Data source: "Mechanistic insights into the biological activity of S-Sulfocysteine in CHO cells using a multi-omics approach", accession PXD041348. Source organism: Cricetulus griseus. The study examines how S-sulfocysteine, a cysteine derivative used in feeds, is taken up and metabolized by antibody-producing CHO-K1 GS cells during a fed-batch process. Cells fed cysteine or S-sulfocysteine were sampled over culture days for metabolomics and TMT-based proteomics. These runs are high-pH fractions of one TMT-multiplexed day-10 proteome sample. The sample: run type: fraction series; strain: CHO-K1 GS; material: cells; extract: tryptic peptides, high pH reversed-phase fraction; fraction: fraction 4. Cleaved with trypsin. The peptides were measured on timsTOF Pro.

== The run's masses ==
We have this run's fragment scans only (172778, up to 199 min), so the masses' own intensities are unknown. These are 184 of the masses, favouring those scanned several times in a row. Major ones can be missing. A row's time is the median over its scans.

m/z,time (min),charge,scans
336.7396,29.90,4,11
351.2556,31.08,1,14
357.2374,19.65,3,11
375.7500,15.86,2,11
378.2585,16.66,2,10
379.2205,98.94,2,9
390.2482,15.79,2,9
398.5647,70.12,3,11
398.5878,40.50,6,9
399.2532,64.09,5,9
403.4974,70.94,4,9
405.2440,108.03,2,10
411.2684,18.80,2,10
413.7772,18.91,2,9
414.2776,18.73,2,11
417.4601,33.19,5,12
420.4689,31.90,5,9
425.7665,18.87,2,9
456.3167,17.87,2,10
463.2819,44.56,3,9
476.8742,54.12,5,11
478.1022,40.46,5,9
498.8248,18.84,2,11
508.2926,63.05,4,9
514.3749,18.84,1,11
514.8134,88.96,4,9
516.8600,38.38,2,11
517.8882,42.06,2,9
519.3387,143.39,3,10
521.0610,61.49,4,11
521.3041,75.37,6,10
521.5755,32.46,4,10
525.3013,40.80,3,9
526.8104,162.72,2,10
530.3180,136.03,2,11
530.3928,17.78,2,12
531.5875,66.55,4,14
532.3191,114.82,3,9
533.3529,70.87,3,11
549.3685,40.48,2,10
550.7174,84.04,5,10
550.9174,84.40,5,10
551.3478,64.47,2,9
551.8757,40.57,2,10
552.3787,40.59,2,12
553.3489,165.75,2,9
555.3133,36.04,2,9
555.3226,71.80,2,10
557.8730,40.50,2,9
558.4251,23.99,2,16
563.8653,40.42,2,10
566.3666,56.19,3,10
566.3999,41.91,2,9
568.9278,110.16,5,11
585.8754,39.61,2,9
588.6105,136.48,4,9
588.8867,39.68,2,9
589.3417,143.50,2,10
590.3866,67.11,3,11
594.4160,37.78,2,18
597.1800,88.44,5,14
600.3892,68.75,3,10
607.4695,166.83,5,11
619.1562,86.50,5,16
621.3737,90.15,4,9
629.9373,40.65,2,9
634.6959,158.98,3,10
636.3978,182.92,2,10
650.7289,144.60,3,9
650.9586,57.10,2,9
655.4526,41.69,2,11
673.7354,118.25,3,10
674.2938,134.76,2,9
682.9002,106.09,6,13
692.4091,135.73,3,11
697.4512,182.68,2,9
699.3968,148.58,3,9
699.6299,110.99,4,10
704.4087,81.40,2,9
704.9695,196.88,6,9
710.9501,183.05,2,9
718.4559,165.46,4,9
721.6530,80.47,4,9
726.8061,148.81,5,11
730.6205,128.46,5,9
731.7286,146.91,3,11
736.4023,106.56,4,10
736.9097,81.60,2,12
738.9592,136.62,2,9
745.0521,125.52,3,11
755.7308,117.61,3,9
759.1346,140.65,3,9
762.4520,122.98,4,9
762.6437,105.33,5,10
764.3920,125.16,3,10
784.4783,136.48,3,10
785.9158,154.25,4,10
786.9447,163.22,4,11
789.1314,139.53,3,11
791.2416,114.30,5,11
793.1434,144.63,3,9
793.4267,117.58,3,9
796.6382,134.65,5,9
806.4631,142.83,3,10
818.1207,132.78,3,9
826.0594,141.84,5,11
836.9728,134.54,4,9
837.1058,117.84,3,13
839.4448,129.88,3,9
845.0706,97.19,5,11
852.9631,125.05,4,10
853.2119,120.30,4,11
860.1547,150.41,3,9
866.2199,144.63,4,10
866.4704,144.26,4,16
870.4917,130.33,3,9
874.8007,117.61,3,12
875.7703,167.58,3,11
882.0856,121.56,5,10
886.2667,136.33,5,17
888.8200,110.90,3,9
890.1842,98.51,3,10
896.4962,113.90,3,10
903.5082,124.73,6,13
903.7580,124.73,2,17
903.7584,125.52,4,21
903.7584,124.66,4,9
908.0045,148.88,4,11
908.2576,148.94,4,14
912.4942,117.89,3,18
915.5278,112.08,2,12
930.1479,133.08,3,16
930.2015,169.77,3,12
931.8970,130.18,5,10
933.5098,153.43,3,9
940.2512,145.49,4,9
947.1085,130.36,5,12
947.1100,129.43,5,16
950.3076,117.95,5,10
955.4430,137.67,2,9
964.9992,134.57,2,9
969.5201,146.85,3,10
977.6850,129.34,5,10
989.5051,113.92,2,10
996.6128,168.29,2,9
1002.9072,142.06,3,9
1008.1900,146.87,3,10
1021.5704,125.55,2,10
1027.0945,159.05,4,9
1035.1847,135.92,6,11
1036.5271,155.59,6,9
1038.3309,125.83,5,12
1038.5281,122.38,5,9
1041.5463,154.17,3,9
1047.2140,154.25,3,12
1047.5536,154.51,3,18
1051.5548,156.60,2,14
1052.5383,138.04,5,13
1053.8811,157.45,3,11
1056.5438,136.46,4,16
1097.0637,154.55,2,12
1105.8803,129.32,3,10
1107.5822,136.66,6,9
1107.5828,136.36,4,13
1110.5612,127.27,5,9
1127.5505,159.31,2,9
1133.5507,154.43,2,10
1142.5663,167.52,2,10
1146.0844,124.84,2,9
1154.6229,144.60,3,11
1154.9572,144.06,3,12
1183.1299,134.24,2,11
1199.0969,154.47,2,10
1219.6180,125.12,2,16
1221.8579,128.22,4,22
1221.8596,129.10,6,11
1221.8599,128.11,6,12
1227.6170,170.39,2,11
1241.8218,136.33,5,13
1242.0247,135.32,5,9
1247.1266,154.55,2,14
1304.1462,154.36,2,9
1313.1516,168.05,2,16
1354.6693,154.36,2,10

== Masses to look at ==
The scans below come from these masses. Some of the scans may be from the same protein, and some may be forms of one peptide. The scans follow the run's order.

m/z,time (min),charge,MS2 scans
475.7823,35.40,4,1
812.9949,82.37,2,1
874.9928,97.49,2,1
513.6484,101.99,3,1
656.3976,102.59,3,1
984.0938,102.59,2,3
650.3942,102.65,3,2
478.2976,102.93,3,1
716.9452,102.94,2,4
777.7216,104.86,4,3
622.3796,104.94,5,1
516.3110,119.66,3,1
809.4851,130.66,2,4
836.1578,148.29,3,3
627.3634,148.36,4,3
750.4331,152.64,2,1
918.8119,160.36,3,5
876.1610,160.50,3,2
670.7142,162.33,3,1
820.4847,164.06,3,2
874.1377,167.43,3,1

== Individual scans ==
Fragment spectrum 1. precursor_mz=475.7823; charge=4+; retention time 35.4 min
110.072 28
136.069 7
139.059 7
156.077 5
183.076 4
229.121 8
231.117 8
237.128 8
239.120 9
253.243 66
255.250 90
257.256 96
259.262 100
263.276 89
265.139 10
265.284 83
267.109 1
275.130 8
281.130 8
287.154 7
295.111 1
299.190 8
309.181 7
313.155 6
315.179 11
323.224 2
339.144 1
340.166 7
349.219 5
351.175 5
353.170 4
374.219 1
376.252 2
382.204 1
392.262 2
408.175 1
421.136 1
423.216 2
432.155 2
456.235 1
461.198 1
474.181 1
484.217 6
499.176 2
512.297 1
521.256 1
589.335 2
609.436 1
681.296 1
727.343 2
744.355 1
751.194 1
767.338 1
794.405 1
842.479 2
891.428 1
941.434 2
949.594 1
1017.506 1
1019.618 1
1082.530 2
Matched peaks: no ion series assigned
Matches: none found

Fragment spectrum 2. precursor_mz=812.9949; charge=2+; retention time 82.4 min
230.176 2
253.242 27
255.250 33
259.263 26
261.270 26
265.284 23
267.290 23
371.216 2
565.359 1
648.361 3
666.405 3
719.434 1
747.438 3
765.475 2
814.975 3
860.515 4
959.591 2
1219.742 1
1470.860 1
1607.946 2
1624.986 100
Matched peaks: y3 = 565.36, y4 = 666.41, y5 = 765.48, y10 = 1219.74, b4 = 648.36, b5 = 747.44, b6 = 860.52, b7 = 959.59, a5 = 719.43, prec = 1624.99
Matches: {"(tmtpro)-TGANVIVTGGK(tmtpro)": "probable, 90%"}
From: T-complex protein 1 subunit theta (Cct8, A0A8C2QC84)

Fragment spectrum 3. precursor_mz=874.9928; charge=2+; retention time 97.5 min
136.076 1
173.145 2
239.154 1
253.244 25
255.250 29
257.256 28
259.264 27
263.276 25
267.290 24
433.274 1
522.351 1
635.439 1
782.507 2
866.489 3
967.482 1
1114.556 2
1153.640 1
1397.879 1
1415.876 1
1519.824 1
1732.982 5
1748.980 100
Matched peaks: y2 = 522.35, y3 = 635.44, y4 = 782.51, y8 = 1153.64, b1 = 433.27, b6 = 967.48, b7 = 1114.56, prec-NH3²⁺ = 866.49, prec = 1748.98, imm Y = 136.08
Matches: {"(tmtpro)-QYGNEAFLAK(tmtpro)": "probable, 90%"}
From: T-complex protein 1 subunit theta (Cct8, A0A8C2QC84)

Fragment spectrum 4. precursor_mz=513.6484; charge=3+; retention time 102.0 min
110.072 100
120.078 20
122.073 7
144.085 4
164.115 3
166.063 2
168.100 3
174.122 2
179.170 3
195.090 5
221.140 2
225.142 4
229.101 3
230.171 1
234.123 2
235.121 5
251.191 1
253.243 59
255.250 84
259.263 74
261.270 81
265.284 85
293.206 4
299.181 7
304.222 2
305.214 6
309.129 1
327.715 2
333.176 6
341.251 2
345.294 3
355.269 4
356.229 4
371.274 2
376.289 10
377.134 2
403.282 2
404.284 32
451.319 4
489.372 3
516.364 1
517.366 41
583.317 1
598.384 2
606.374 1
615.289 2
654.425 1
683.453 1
Matched peaks: y1 = 451.32, y2 = 598.38, b1 = 404.28, b2 = 517.37, b3 = 654.43, b3²⁺ = 327.72, b4²⁺ = 356.23, a1 = 376.29, a2 = 489.37, imm H = 110.07, imm F = 120.08, intact tag = 305.21
Matches: {"(tmtpro)-VLHGMVFK(tmtpro)": "secure, 98%"}
From: T-complex protein 1 subunit theta (Cct8, A0A8C2QC84)

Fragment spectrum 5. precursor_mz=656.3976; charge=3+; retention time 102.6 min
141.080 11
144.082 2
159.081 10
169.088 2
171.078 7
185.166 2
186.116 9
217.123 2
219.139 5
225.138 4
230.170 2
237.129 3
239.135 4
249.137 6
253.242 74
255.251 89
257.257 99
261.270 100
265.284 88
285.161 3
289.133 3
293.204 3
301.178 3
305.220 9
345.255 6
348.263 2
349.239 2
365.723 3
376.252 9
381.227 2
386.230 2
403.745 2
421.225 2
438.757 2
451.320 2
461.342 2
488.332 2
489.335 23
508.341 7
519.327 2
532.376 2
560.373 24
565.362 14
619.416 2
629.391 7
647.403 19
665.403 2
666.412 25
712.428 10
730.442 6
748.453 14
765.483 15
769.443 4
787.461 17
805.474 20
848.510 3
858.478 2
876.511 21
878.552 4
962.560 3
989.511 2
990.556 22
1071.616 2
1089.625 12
Against scan 2, the neutral mass is about 342.20 Da heavier. Shared peaks include that scan's y3, y4 and y5. Moved by the same mass: that scan's b4 to 990.56 (b8 here), b5 to 1089.63 (b9 here).
Matched peaks: y1 = 451.32, y2 = 508.34, y3 = 565.36, y4 = 666.41, y5 = 765.48, b1 = 376.25, b2 = 489.34, b3 = 560.37, b4 = 647.40, b5 = 748.45, b6 = 805.47, b7 = 876.51, b8 = 990.56, b9 = 1089.63, b4-H2O = 629.39, b5-H2O = 730.44, b6-H2O = 787.46, b9-H2O = 1071.62, a2 = 461.34, a3 = 532.38, a8 = 962.56
Matches: {"(tmtpro)-AIASTGANVIVTGGK(tmtpro)": "secure, 99%"}
From: T-complex protein 1 subunit theta (Cct8, A0A8C2QC84)

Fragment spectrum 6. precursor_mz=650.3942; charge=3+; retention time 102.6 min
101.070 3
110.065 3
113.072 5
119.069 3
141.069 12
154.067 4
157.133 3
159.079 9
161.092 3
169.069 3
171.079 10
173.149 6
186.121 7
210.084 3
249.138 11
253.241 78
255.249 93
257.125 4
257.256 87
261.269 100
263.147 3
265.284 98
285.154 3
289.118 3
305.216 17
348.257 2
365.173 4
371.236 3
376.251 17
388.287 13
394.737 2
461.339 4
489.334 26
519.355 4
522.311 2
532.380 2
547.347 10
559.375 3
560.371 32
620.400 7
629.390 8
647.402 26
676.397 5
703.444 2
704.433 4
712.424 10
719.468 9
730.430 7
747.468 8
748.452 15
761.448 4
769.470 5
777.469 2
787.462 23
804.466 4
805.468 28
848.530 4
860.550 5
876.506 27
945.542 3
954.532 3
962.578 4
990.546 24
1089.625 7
Against scan 5, the neutral mass is about 18.01 Da lighter. Shared peaks include scan 5's b2, b3, b4, b5, b6, b7, b8 and b9. Shifted by that mass: scan 5's y5 to 747.47.
Matched peaks: y5 = 747.47, y6 = 860.55, y14²⁺ = 787.46, b1 = 376.25, b2 = 489.33, b3 = 560.37, b4 = 647.40, b5 = 748.45, b6 = 805.47, b7 = 876.51, b8 = 990.55, b9 = 1089.63, y3-H2O = 547.35, b4-H2O = 629.39, b5-H2O = 730.43, a1 = 348.26, a2 = 461.34, a3 = 532.38, ANV internal = 285.15, intact tag = 305.22
Matches: {"(tmtpro)-AIASTGANVIVT(-h2o)GGK(tmtpro)": "favoured, 75%"}
From: T-complex protein 1 subunit theta (Cct8, A0A8C2QC84), if the peptide is right

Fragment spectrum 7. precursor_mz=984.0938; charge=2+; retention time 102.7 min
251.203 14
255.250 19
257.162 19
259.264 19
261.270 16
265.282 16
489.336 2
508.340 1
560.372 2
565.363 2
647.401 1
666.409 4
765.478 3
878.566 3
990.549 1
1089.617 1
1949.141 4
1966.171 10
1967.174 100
Same neutral mass as scan 5, at another charge and at about the same time. The peaks in common include scan 5's b3, b4, b8, b9, y2, y3, y4 and y5.
Matched peaks: y2 = 508.34, y3 = 565.36, y4 = 666.41, y5 = 765.48, y6 = 878.57, b2 = 489.34, b3 = 560.37, b4 = 647.40, b8 = 990.55, b9 = 1089.62, prec = 1967.17
Matches: {"(tmtpro)-AIASTGANVIVTGGK(tmtpro)": "probable, 90%"}
From: T-complex protein 1 subunit theta (Cct8, A0A8C2QC84)

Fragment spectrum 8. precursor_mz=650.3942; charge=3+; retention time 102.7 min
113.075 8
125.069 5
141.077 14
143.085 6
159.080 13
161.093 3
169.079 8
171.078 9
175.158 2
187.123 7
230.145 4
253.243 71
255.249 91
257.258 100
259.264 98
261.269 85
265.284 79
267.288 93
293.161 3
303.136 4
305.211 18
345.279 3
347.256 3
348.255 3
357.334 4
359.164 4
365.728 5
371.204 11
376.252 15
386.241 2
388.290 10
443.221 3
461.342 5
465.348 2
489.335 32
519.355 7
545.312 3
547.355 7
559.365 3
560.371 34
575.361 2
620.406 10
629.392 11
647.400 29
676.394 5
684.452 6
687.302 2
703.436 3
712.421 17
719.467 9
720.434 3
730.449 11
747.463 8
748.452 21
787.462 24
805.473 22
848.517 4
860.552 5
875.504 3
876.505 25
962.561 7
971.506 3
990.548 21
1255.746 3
Compared with scan 5, this peptide measures about 18.01 Da lighter. Recurring here: scan 5's b1, b2, b3, b4, b5, b6, b7 and b8. Moved by the same mass: scan 5's y5 to 747.46.
Matched peaks: y5 = 747.46, y6 = 860.55, y14²⁺ = 787.46, b1 = 376.25, b2 = 489.34, b3 = 560.37, b4 = 647.40, b5 = 748.45, b6 = 805.47, b7 = 876.51, b8 = 990.55, y5-NH3²⁺ = 365.73, b4-H2O = 629.39, b5-H2O = 730.45, a1 = 348.26, a2 = 461.34, a7 = 848.52, a8 = 962.56, intact tag = 305.21
Matches: {"(tmtpro)-AIASTGANVIVT(-h2o)GGK(tmtpro)": "favoured, 70%"}
From: T-complex protein 1 subunit theta (Cct8, A0A8C2QC84), if the peptide is right

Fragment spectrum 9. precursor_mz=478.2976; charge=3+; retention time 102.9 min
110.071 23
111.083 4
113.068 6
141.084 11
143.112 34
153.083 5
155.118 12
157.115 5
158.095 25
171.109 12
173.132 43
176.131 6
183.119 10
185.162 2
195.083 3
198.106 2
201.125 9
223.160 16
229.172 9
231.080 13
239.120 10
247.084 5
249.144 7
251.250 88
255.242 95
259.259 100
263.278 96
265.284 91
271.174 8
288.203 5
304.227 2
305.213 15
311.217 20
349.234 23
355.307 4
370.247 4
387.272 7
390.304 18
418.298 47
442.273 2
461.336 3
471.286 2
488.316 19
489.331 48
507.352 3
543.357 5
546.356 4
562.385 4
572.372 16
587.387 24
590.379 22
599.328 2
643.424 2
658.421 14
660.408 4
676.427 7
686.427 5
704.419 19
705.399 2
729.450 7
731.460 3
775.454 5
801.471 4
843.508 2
Matched peaks: y2 = 288.20, y3 = 387.27, y4 = 488.32, y5 = 587.39, y6 = 658.42, y7 = 729.45, y8 = 843.51, b1 = 418.30, b2 = 489.33, b3 = 590.38, b4 = 704.42, b5 = 775.45, y1-NH3 = 158.10, y2-NH3 = 271.17, y3-NH3 = 370.25, y4-NH3 = 471.29, b3-H2O = 572.37, b4-H2O = 686.43, a1 = 390.30, a2 = 461.34, a3 = 562.39, a4 = 676.43, intact tag = 305.21
Matches: {"(tmtpro)-LATNAAVTVLR": "secure, 99%"}
From: T-complex protein 1 subunit theta (Cct8, A0A8C2QC84)

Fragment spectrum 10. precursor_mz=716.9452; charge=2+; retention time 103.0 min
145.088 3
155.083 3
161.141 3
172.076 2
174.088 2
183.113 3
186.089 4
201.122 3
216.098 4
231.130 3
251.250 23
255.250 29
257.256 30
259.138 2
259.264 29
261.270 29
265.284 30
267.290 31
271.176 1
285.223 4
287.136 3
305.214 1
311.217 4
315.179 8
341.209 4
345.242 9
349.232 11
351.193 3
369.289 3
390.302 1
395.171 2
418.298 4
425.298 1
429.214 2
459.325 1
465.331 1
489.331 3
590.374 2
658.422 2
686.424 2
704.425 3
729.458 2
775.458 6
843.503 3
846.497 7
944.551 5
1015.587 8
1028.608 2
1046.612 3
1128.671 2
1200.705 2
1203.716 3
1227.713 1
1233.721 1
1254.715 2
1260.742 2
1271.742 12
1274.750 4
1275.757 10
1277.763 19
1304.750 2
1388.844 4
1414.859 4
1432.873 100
Same neutral mass as scan 9, at another charge and at about the same time. Recurring here: that scan's b1, b2, b3, b4, b5, y6, y7 and y8.
Matched peaks: y6 = 658.42, y7 = 729.46, y8 = 843.50, y9 = 944.55, y10 = 1015.59, b1 = 418.30, b2 = 489.33, b3 = 590.37, b4 = 704.43, b5 = 775.46, b6 = 846.50, b8 = 1046.61, y2-NH3 = 271.18, b8-H2O = 1028.61, a1 = 390.30, prec = 1432.87, intact tag = 305.21
Matches: {"(tmtpro)-LATNAAVTVLR": "probable, 90%"}
From: T-complex protein 1 subunit theta (Cct8, A0A8C2QC84)

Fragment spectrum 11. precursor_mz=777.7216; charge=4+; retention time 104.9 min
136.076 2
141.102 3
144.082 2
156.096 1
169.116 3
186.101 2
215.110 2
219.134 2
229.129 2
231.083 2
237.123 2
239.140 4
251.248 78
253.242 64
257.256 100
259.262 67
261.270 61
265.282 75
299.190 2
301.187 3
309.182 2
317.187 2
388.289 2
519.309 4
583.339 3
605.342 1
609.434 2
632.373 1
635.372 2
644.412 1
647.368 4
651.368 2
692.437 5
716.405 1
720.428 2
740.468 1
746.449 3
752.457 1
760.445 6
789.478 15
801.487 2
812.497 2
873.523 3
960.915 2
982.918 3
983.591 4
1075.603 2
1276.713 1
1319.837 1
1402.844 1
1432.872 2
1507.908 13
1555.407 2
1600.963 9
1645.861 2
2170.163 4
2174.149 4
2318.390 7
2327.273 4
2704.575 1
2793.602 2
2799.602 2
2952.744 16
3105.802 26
Matched peaks: y4 = 692.44, y5 = 789.48, y9 = 1432.87, y10²⁺ = 752.46, y11 = 1600.96, y18 = 2704.58, b2 = 519.31, b3 = 647.37, b4 = 760.45, b5 = 873.52, b7 = 1075.60, b8 = 1507.91
Matches: {"(tmtpro)-VDQIIMAK(tmtpro)PAGGPK(tmtpro)PPSGK(tmtpro)": "probable, 90%"}
From: T-complex protein 1 subunit theta (Cct8, A0A8C2QC84)

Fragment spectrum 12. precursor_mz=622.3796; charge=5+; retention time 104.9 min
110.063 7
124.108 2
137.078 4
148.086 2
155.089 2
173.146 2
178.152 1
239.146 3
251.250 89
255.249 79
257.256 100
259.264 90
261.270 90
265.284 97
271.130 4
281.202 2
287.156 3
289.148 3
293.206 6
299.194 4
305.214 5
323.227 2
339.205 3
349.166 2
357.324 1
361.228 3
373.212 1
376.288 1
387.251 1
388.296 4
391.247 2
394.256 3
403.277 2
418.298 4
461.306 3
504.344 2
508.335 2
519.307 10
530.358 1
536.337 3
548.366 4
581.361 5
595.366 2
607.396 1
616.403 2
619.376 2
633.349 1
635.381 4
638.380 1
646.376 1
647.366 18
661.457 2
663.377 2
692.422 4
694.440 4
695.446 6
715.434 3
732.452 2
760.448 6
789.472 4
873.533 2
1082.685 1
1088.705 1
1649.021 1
Same neutral mass as scan 11, in a different charge state and at about the same time. Recurring here: that scan's b2, b3, b4, b5, y4 and y5.
Matched peaks: y2 = 508.34, y3 = 595.37, y4 = 692.42, y5 = 789.47, b2 = 519.31, b3 = 647.37, b4 = 760.45, b5 = 873.53, a1 = 376.29, a3 = 619.38, a4 = 732.45, intact tag = 305.21
Matches: {"(tmtpro)-VDQIIMAK(tmtpro)PAGGPK(tmtpro)PPSGK(tmtpro)": "probable, 90%"}
From: T-complex protein 1 subunit theta (Cct8, A0A8C2QC84)

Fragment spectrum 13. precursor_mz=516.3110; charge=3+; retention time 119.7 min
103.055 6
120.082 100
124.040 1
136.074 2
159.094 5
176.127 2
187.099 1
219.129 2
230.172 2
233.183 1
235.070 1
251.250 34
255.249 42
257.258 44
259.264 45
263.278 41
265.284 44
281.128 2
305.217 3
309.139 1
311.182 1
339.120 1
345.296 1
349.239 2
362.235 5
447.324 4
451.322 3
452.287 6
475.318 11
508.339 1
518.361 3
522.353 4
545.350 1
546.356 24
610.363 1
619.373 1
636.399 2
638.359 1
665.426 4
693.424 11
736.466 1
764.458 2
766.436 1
Matched peaks: y1 = 451.32, y2 = 522.35, y3 = 636.40, b1 = 362.24, b2 = 475.32, b3 = 546.36, b4 = 693.42, b5 = 764.46, y3-NH3 = 619.37, y4-NH3 = 766.44, a2 = 447.32, a3 = 518.36, a4 = 665.43, a5 = 736.47, imm F = 120.08
Matches: {"(tmtpro)-GIAFAFNAK(tmtpro)": "secure, 99%"}
From: Exportin-7 isoform X2 (Xpo7, A0A9J7HD08)

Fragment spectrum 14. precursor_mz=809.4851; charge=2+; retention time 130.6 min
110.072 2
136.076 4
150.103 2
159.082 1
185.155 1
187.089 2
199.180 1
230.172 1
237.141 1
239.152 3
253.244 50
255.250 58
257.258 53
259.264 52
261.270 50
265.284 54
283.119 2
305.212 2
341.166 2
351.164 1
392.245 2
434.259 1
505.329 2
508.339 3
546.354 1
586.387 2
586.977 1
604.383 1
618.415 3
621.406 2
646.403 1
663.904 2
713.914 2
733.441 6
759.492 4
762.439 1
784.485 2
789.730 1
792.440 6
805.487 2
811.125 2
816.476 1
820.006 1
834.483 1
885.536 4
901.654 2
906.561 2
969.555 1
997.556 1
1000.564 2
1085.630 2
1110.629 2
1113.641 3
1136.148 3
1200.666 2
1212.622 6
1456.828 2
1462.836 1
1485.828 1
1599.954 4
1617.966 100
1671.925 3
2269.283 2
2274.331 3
Matched peaks: y2 = 508.34, y4 = 784.49, y5 = 885.54, y6 = 1000.56, y7 = 1113.64, b1 = 392.25, b2 = 505.33, b3 = 618.42, b4 = 733.44, b5 = 834.48, b6 = 997.56, b7 = 1110.63, y5-H2O²⁺ = 434.26, b5-H2O = 816.48, a6 = 969.56, prec = 1617.97, imm Y = 136.08, intact tag = 305.21
Matches: {"(tmtpro)-SILDTYLGK(tmtpro)": "probable, 90%"}
From: T-complex protein 1 subunit theta (Cct8, A0A8C2QC84)

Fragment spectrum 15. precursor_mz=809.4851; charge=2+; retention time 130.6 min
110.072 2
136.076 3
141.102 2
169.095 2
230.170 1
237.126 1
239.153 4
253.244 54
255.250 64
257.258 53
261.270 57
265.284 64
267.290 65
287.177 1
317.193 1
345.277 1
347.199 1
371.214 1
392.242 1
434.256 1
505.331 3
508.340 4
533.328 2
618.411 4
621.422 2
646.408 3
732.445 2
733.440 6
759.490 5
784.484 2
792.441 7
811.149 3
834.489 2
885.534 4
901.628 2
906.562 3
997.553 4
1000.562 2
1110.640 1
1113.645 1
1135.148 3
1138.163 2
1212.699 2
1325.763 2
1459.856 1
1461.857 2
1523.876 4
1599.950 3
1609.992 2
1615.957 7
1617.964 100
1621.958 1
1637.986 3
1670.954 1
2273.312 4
The same precursor as scan 14 and at about the same time. The peaks in common include that scan's b5, b6, b7, y2, y4, y5, y6 and y7.
Matched peaks: y2 = 508.34, y3 = 621.42, y4 = 784.48, y5 = 885.53, y6 = 1000.56, y7 = 1113.65, b1 = 392.24, b2 = 505.33, b3 = 618.41, b4 = 733.44, b5 = 834.49, b6 = 997.55, b7 = 1110.64, prec = 1617.96, imm Y = 136.08
Matches: {"(tmtpro)-SILDTYLGK(tmtpro)": "probable, 90%"}
From: T-complex protein 1 subunit theta (Cct8, A0A8C2QC84)

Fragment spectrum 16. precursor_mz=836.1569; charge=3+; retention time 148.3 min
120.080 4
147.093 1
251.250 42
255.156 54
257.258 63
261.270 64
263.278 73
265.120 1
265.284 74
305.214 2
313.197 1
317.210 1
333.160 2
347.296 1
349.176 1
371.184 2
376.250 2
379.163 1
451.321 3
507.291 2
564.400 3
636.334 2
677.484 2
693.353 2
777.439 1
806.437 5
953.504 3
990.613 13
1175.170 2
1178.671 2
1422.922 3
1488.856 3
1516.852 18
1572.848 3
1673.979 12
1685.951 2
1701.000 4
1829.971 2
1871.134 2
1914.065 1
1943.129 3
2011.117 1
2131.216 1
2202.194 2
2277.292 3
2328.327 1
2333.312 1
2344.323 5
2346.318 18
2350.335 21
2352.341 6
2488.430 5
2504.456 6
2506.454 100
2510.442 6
Matched peaks: y1 = 451.32, y2 = 564.40, y3 = 677.48, y6 = 990.61, y7 = 1422.92, y9 = 1701.00, y11 = 1871.13, y13 = 2131.22, b1 = 376.25, b2 = 507.29, b3 = 636.33, b4 = 693.35, b5 = 806.44, b6 = 953.50, b8 = 1516.85, b11 = 1829.97, a8 = 1488.86, prec = 2506.45, imm F = 120.08, intact tag = 305.21
Matches: {"(tmtpro)-AMEGIFMK(tmtpro)PSELLK(tmtpro)": "probable, 90%"}
From: Stromal cell-derived factor 2 isoform X2 (Sdf2, A0A9J7GD56)

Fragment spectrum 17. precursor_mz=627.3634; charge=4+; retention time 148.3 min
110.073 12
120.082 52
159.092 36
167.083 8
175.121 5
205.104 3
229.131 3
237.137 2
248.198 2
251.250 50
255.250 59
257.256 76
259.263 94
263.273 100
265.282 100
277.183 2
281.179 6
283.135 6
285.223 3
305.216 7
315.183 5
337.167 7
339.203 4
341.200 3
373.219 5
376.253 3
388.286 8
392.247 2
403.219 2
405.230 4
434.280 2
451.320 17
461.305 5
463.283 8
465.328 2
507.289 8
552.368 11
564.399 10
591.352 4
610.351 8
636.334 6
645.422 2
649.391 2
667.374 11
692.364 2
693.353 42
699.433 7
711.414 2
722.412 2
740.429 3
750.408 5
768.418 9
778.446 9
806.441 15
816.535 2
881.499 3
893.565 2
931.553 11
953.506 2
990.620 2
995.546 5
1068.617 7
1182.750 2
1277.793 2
The same neutral mass as scan 16, at another charge and at about the same time. Recurring here: that scan's b2, b3, b4, b5, b6, y1, y2 and y6.
Matched peaks: y1 = 451.32, y2 = 564.40, y5 = 893.57, y6 = 990.62, b1 = 376.25, b2 = 507.29, b3 = 636.33, b4 = 693.35, b5 = 806.44, b6 = 953.51, b8-NH3²⁺ = 750.41, a5 = 778.45, imm F = 120.08, intact tag = 305.22
Matches: {"(tmtpro)-AMEGIFMK(tmtpro)PSELLK(tmtpro)": "probable, 90%"}
From: Stromal cell-derived factor 2 isoform X2 (Sdf2, A0A9J7GD56)
Probably co-isolated: (tmtpro)-SAFGTLNWFTK(tmtpro)/3 at m/z 627.36, with b2 = 463.28, y2 = 552.37, b3 = 610.35, b4 = 667.37, y3 = 699.43, b5 = 768.42, b6 = 881.50, b7 = 995.55

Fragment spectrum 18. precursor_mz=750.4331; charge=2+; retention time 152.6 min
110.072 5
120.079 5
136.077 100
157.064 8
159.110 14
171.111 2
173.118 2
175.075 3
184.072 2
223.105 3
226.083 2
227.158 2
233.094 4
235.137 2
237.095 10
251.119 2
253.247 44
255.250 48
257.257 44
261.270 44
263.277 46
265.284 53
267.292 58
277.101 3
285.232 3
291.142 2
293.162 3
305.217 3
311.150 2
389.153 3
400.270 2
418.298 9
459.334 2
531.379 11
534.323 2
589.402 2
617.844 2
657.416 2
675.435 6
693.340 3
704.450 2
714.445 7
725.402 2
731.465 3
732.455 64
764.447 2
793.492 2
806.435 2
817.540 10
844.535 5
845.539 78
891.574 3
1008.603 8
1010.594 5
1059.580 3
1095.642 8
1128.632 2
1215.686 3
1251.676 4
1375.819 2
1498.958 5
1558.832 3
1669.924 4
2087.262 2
Matched peaks: b1 = 418.30, b2 = 531.38, b4 = 675.44, b5 = 732.46, b6 = 845.54, b7 = 1008.60, b8 = 1095.64, b5-H2O = 714.45, a6 = 817.54, imm Y = 136.08
Matches: {"(tmtpro)-ILGSGIYSSSVL": "secure, 99%"}
From: T-complex protein 1 subunit theta (Cct8, A0A8C2QC84)

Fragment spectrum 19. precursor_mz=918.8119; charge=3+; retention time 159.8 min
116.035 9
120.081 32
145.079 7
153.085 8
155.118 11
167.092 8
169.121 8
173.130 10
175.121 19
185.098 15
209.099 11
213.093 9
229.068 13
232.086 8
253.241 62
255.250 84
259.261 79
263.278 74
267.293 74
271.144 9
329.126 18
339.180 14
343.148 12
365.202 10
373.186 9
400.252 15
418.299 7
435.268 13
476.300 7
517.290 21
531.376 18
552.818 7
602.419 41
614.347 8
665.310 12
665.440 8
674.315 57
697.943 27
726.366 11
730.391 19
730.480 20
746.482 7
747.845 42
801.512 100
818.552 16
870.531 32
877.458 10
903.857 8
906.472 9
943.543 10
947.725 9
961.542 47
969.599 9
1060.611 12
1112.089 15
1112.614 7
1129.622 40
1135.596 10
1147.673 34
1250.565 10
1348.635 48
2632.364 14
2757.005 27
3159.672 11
Matched peaks: y1 = 175.12, y6 = 730.39, y7 = 877.46, y11 = 1250.57, y12²⁺ = 674.32, y13²⁺ = 747.85, b1 = 418.30, b2 = 531.38, b3 = 602.42, b4 = 730.48, b5 = 801.51, b6 = 961.54, b7 = 1060.61, y12-H2O²⁺ = 665.31, b6-H2O = 943.54, b8-H2O = 1129.62, imm F = 120.08
Matches: {"(tmtpro)-LIAQAC(cam)VSIFPDSGNFNVDNIR": "secure, 99%"}
From: T-complex protein 1 subunit theta (Cct8, A0A8C2QC84)

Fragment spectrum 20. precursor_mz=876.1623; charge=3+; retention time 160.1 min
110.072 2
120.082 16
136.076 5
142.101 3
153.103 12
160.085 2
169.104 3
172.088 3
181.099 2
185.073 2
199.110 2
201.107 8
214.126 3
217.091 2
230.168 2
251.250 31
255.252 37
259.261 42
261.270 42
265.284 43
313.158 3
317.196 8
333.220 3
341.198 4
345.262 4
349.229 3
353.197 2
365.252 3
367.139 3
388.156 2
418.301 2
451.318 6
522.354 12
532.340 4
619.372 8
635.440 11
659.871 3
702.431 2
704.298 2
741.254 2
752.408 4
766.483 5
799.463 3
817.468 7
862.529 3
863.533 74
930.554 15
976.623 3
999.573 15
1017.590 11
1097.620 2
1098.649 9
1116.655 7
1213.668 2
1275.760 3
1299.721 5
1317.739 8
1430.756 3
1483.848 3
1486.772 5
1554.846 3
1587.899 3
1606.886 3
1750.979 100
Matched peaks: y1 = 451.32, y2 = 522.35, y3 = 635.44, y4 = 766.48, y5 = 863.53, y6 = 976.62, b1 = 418.30, b2 = 532.34, b3 = 619.37, b5 = 817.47, b6 = 930.55, b7 = 1017.59, b8 = 1116.66, b10 = 1317.74, b5-H2O = 799.46, b7-H2O = 999.57, b8-H2O = 1098.65, b9-NH3 = 1213.67, b10-H2O = 1299.72, b12-NH3 = 1486.77, imm F = 120.08
Matches: {"(tmtpro)-LNSPTLSVNSEGFIPMLAK(tmtpro)": "secure, 99%"}
From: Conserved oligomeric Golgi complex subunit 3 (Cog3, A0A8C2MYT9)

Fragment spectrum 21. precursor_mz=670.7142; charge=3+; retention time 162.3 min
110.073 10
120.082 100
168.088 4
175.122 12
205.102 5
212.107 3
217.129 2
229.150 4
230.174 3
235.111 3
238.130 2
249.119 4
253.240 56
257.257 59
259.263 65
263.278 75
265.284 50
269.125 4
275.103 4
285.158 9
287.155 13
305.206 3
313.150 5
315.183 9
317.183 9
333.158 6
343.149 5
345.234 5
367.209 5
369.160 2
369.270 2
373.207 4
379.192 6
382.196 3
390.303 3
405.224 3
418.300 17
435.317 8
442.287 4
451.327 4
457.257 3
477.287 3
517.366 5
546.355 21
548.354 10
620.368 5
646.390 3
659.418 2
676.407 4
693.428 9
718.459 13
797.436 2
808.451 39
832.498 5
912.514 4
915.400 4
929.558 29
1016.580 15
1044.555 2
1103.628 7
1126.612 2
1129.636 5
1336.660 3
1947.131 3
Matched peaks: y1 = 175.12, y4 = 548.35, y6 = 718.46, y7 = 832.50, y8 = 929.56, y9 = 1016.58, y10 = 1103.63, b1 = 418.30, b2 = 546.36, b3 = 693.43, b4 = 808.45, y8-NH3 = 912.51, b3-NH3 = 676.41, a1 = 390.30, PNG internal = 269.13, imm F = 120.08
Matches: {"(tmtpro)-LQFDVSSPNGILLFR": "secure, 99%"}
From: Exportin-7 isoform X2 (Xpo7, A0A9J7HD08)

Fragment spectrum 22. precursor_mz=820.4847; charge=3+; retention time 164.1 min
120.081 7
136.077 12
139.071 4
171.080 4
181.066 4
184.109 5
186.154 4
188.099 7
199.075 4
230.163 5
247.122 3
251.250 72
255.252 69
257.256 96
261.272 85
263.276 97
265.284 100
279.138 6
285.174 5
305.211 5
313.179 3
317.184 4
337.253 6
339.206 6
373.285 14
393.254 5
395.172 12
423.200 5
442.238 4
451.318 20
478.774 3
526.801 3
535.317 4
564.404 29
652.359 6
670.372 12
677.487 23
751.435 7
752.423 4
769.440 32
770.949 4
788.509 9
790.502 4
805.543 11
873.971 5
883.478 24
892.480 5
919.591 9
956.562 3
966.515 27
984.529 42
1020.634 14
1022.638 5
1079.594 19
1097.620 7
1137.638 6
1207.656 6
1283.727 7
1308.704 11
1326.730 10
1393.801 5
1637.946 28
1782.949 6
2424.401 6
Matched peaks: y1 = 451.32, y2 = 564.40, y3 = 677.49, y4 = 805.54, y5 = 919.59, y6 = 1020.63, b3 = 670.37, b4 = 769.44, b5 = 883.48, b6 = 984.53, b7 = 1097.62, b9 = 1326.73, b13 = 1782.95, y4-NH3 = 788.51, b3-H2O = 652.36, b4-H2O = 751.44, b6-H2O = 966.52, b7-H2O = 1079.59, b8-H2O = 1207.66, b9-H2O = 1308.70, imm Y = 136.08, intact tag = 305.21
Matches: {"(tmtpro)-TYTVNTLQTLTNQLLK(tmtpro)": "secure, 99%"}
From: Conserved oligomeric Golgi complex subunit 3 (Cog3, A0A8C2MYT9)

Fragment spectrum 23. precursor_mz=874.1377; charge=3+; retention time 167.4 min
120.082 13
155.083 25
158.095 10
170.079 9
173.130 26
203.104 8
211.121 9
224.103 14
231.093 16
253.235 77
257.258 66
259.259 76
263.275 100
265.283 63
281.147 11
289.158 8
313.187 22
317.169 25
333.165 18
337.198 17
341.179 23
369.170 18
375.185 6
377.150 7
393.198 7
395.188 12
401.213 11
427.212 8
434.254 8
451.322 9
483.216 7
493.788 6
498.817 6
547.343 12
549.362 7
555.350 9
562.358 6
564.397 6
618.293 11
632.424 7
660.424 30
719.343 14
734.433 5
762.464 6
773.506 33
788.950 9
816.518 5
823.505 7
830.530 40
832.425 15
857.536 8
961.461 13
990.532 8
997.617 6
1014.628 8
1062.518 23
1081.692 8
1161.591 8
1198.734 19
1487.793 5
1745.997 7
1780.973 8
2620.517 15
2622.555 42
Matched peaks: y2 = 289.16, y5 = 618.29, y6 = 719.34, y7 = 832.43, y8 = 961.46, y9 = 1062.52, y10 = 1161.59, b1 = 434.25, b2 = 547.34, b3 = 660.42, b4 = 773.51, b5 = 830.53, b7 = 1014.63, b9 = 1198.73, y1-NH3 = 158.10, a3 = 632.42
Matches: {"(tmtpro)-ELLLGPSIAC(cam)TVTELTSQNNR": "secure, 99%"}
From: Conserved oligomeric Golgi complex subunit 3 (Cog3, A0A8C2MYT9)

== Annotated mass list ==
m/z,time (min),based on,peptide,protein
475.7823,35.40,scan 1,unlabelled,-
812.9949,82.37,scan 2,(tmtpro)-TGANVIVTGGK(tmtpro),Cct8
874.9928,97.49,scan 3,(tmtpro)-QYGNEAFLAK(tmtpro),Cct8
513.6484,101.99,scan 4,(tmtpro)-VLHGMVFK(tmtpro),Cct8
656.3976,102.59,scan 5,(tmtpro)-AIASTGANVIVTGGK(tmtpro),Cct8
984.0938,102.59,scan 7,(tmtpro)-AIASTGANVIVTGGK(tmtpro),Cct8
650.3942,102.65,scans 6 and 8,(tmtpro)-AIASTGANVIVT(-h2o)GGK(tmtpro) (uncertain),"Cct8, if the peptide is right"
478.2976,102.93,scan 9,(tmtpro)-LATNAAVTVLR,Cct8
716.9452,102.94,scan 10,(tmtpro)-LATNAAVTVLR,Cct8
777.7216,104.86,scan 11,(tmtpro)-VDQIIMAK(tmtpro)PAGGPK(tmtpro)PPSGK(tmtpro),Cct8
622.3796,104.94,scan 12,(tmtpro)-VDQIIMAK(tmtpro)PAGGPK(tmtpro)PPSGK(tmtpro),Cct8
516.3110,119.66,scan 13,(tmtpro)-GIAFAFNAK(tmtpro),Xpo7
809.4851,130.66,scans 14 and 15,(tmtpro)-SILDTYLGK(tmtpro),Cct8
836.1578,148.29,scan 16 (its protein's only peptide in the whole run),(tmtpro)-AMEGIFMK(tmtpro)PSELLK(tmtpro),Sdf2 (rests on one peptide)
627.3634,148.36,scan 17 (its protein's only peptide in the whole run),(tmtpro)-AMEGIFMK(tmtpro)PSELLK(tmtpro),Sdf2 (rests on one peptide)
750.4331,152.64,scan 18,(tmtpro)-ILGSGIYSSSVL,Cct8
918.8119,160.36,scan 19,(tmtpro)-LIAQAC(cam)VSIFPDSGNFNVDNIR,Cct8
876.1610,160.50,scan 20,(tmtpro)-LNSPTLSVNSEGFIPMLAK(tmtpro),Cog3
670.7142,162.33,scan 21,(tmtpro)-LQFDVSSPNGILLFR,Xpo7
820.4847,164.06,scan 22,(tmtpro)-TYTVNTLQTLTNQLLK(tmtpro),Cog3
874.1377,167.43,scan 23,(tmtpro)-ELLLGPSIAC(cam)TVTELTSQNNR,Cog3

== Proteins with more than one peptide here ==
- Scans 2, 3, 4, 5, 7, 9, 10, 11, 12, 14, 15, 18 and 19: 9 peptides of T-complex protein 1 subunit theta (Cct8, A0A8C2QC84). These scans cover residues 172-203, 207-224, 282-296, 496-504 and 510-539 of its 548 residues. Scans 6 and 8 may belong here too.
- Scans 13 and 21: 2 peptides of Exportin-7 isoform X2 (Xpo7, A0A9J7HD08). These scans cover residues 737-745 and 795-809 of its 1096 residues.
- Scans 20, 22 and 23: 3 peptides of Conserved oligomeric Golgi complex subunit 3 (Cog3, A0A8C2MYT9). These scans cover residues 210-228, 265-280 and 340-360 of its 828 residues.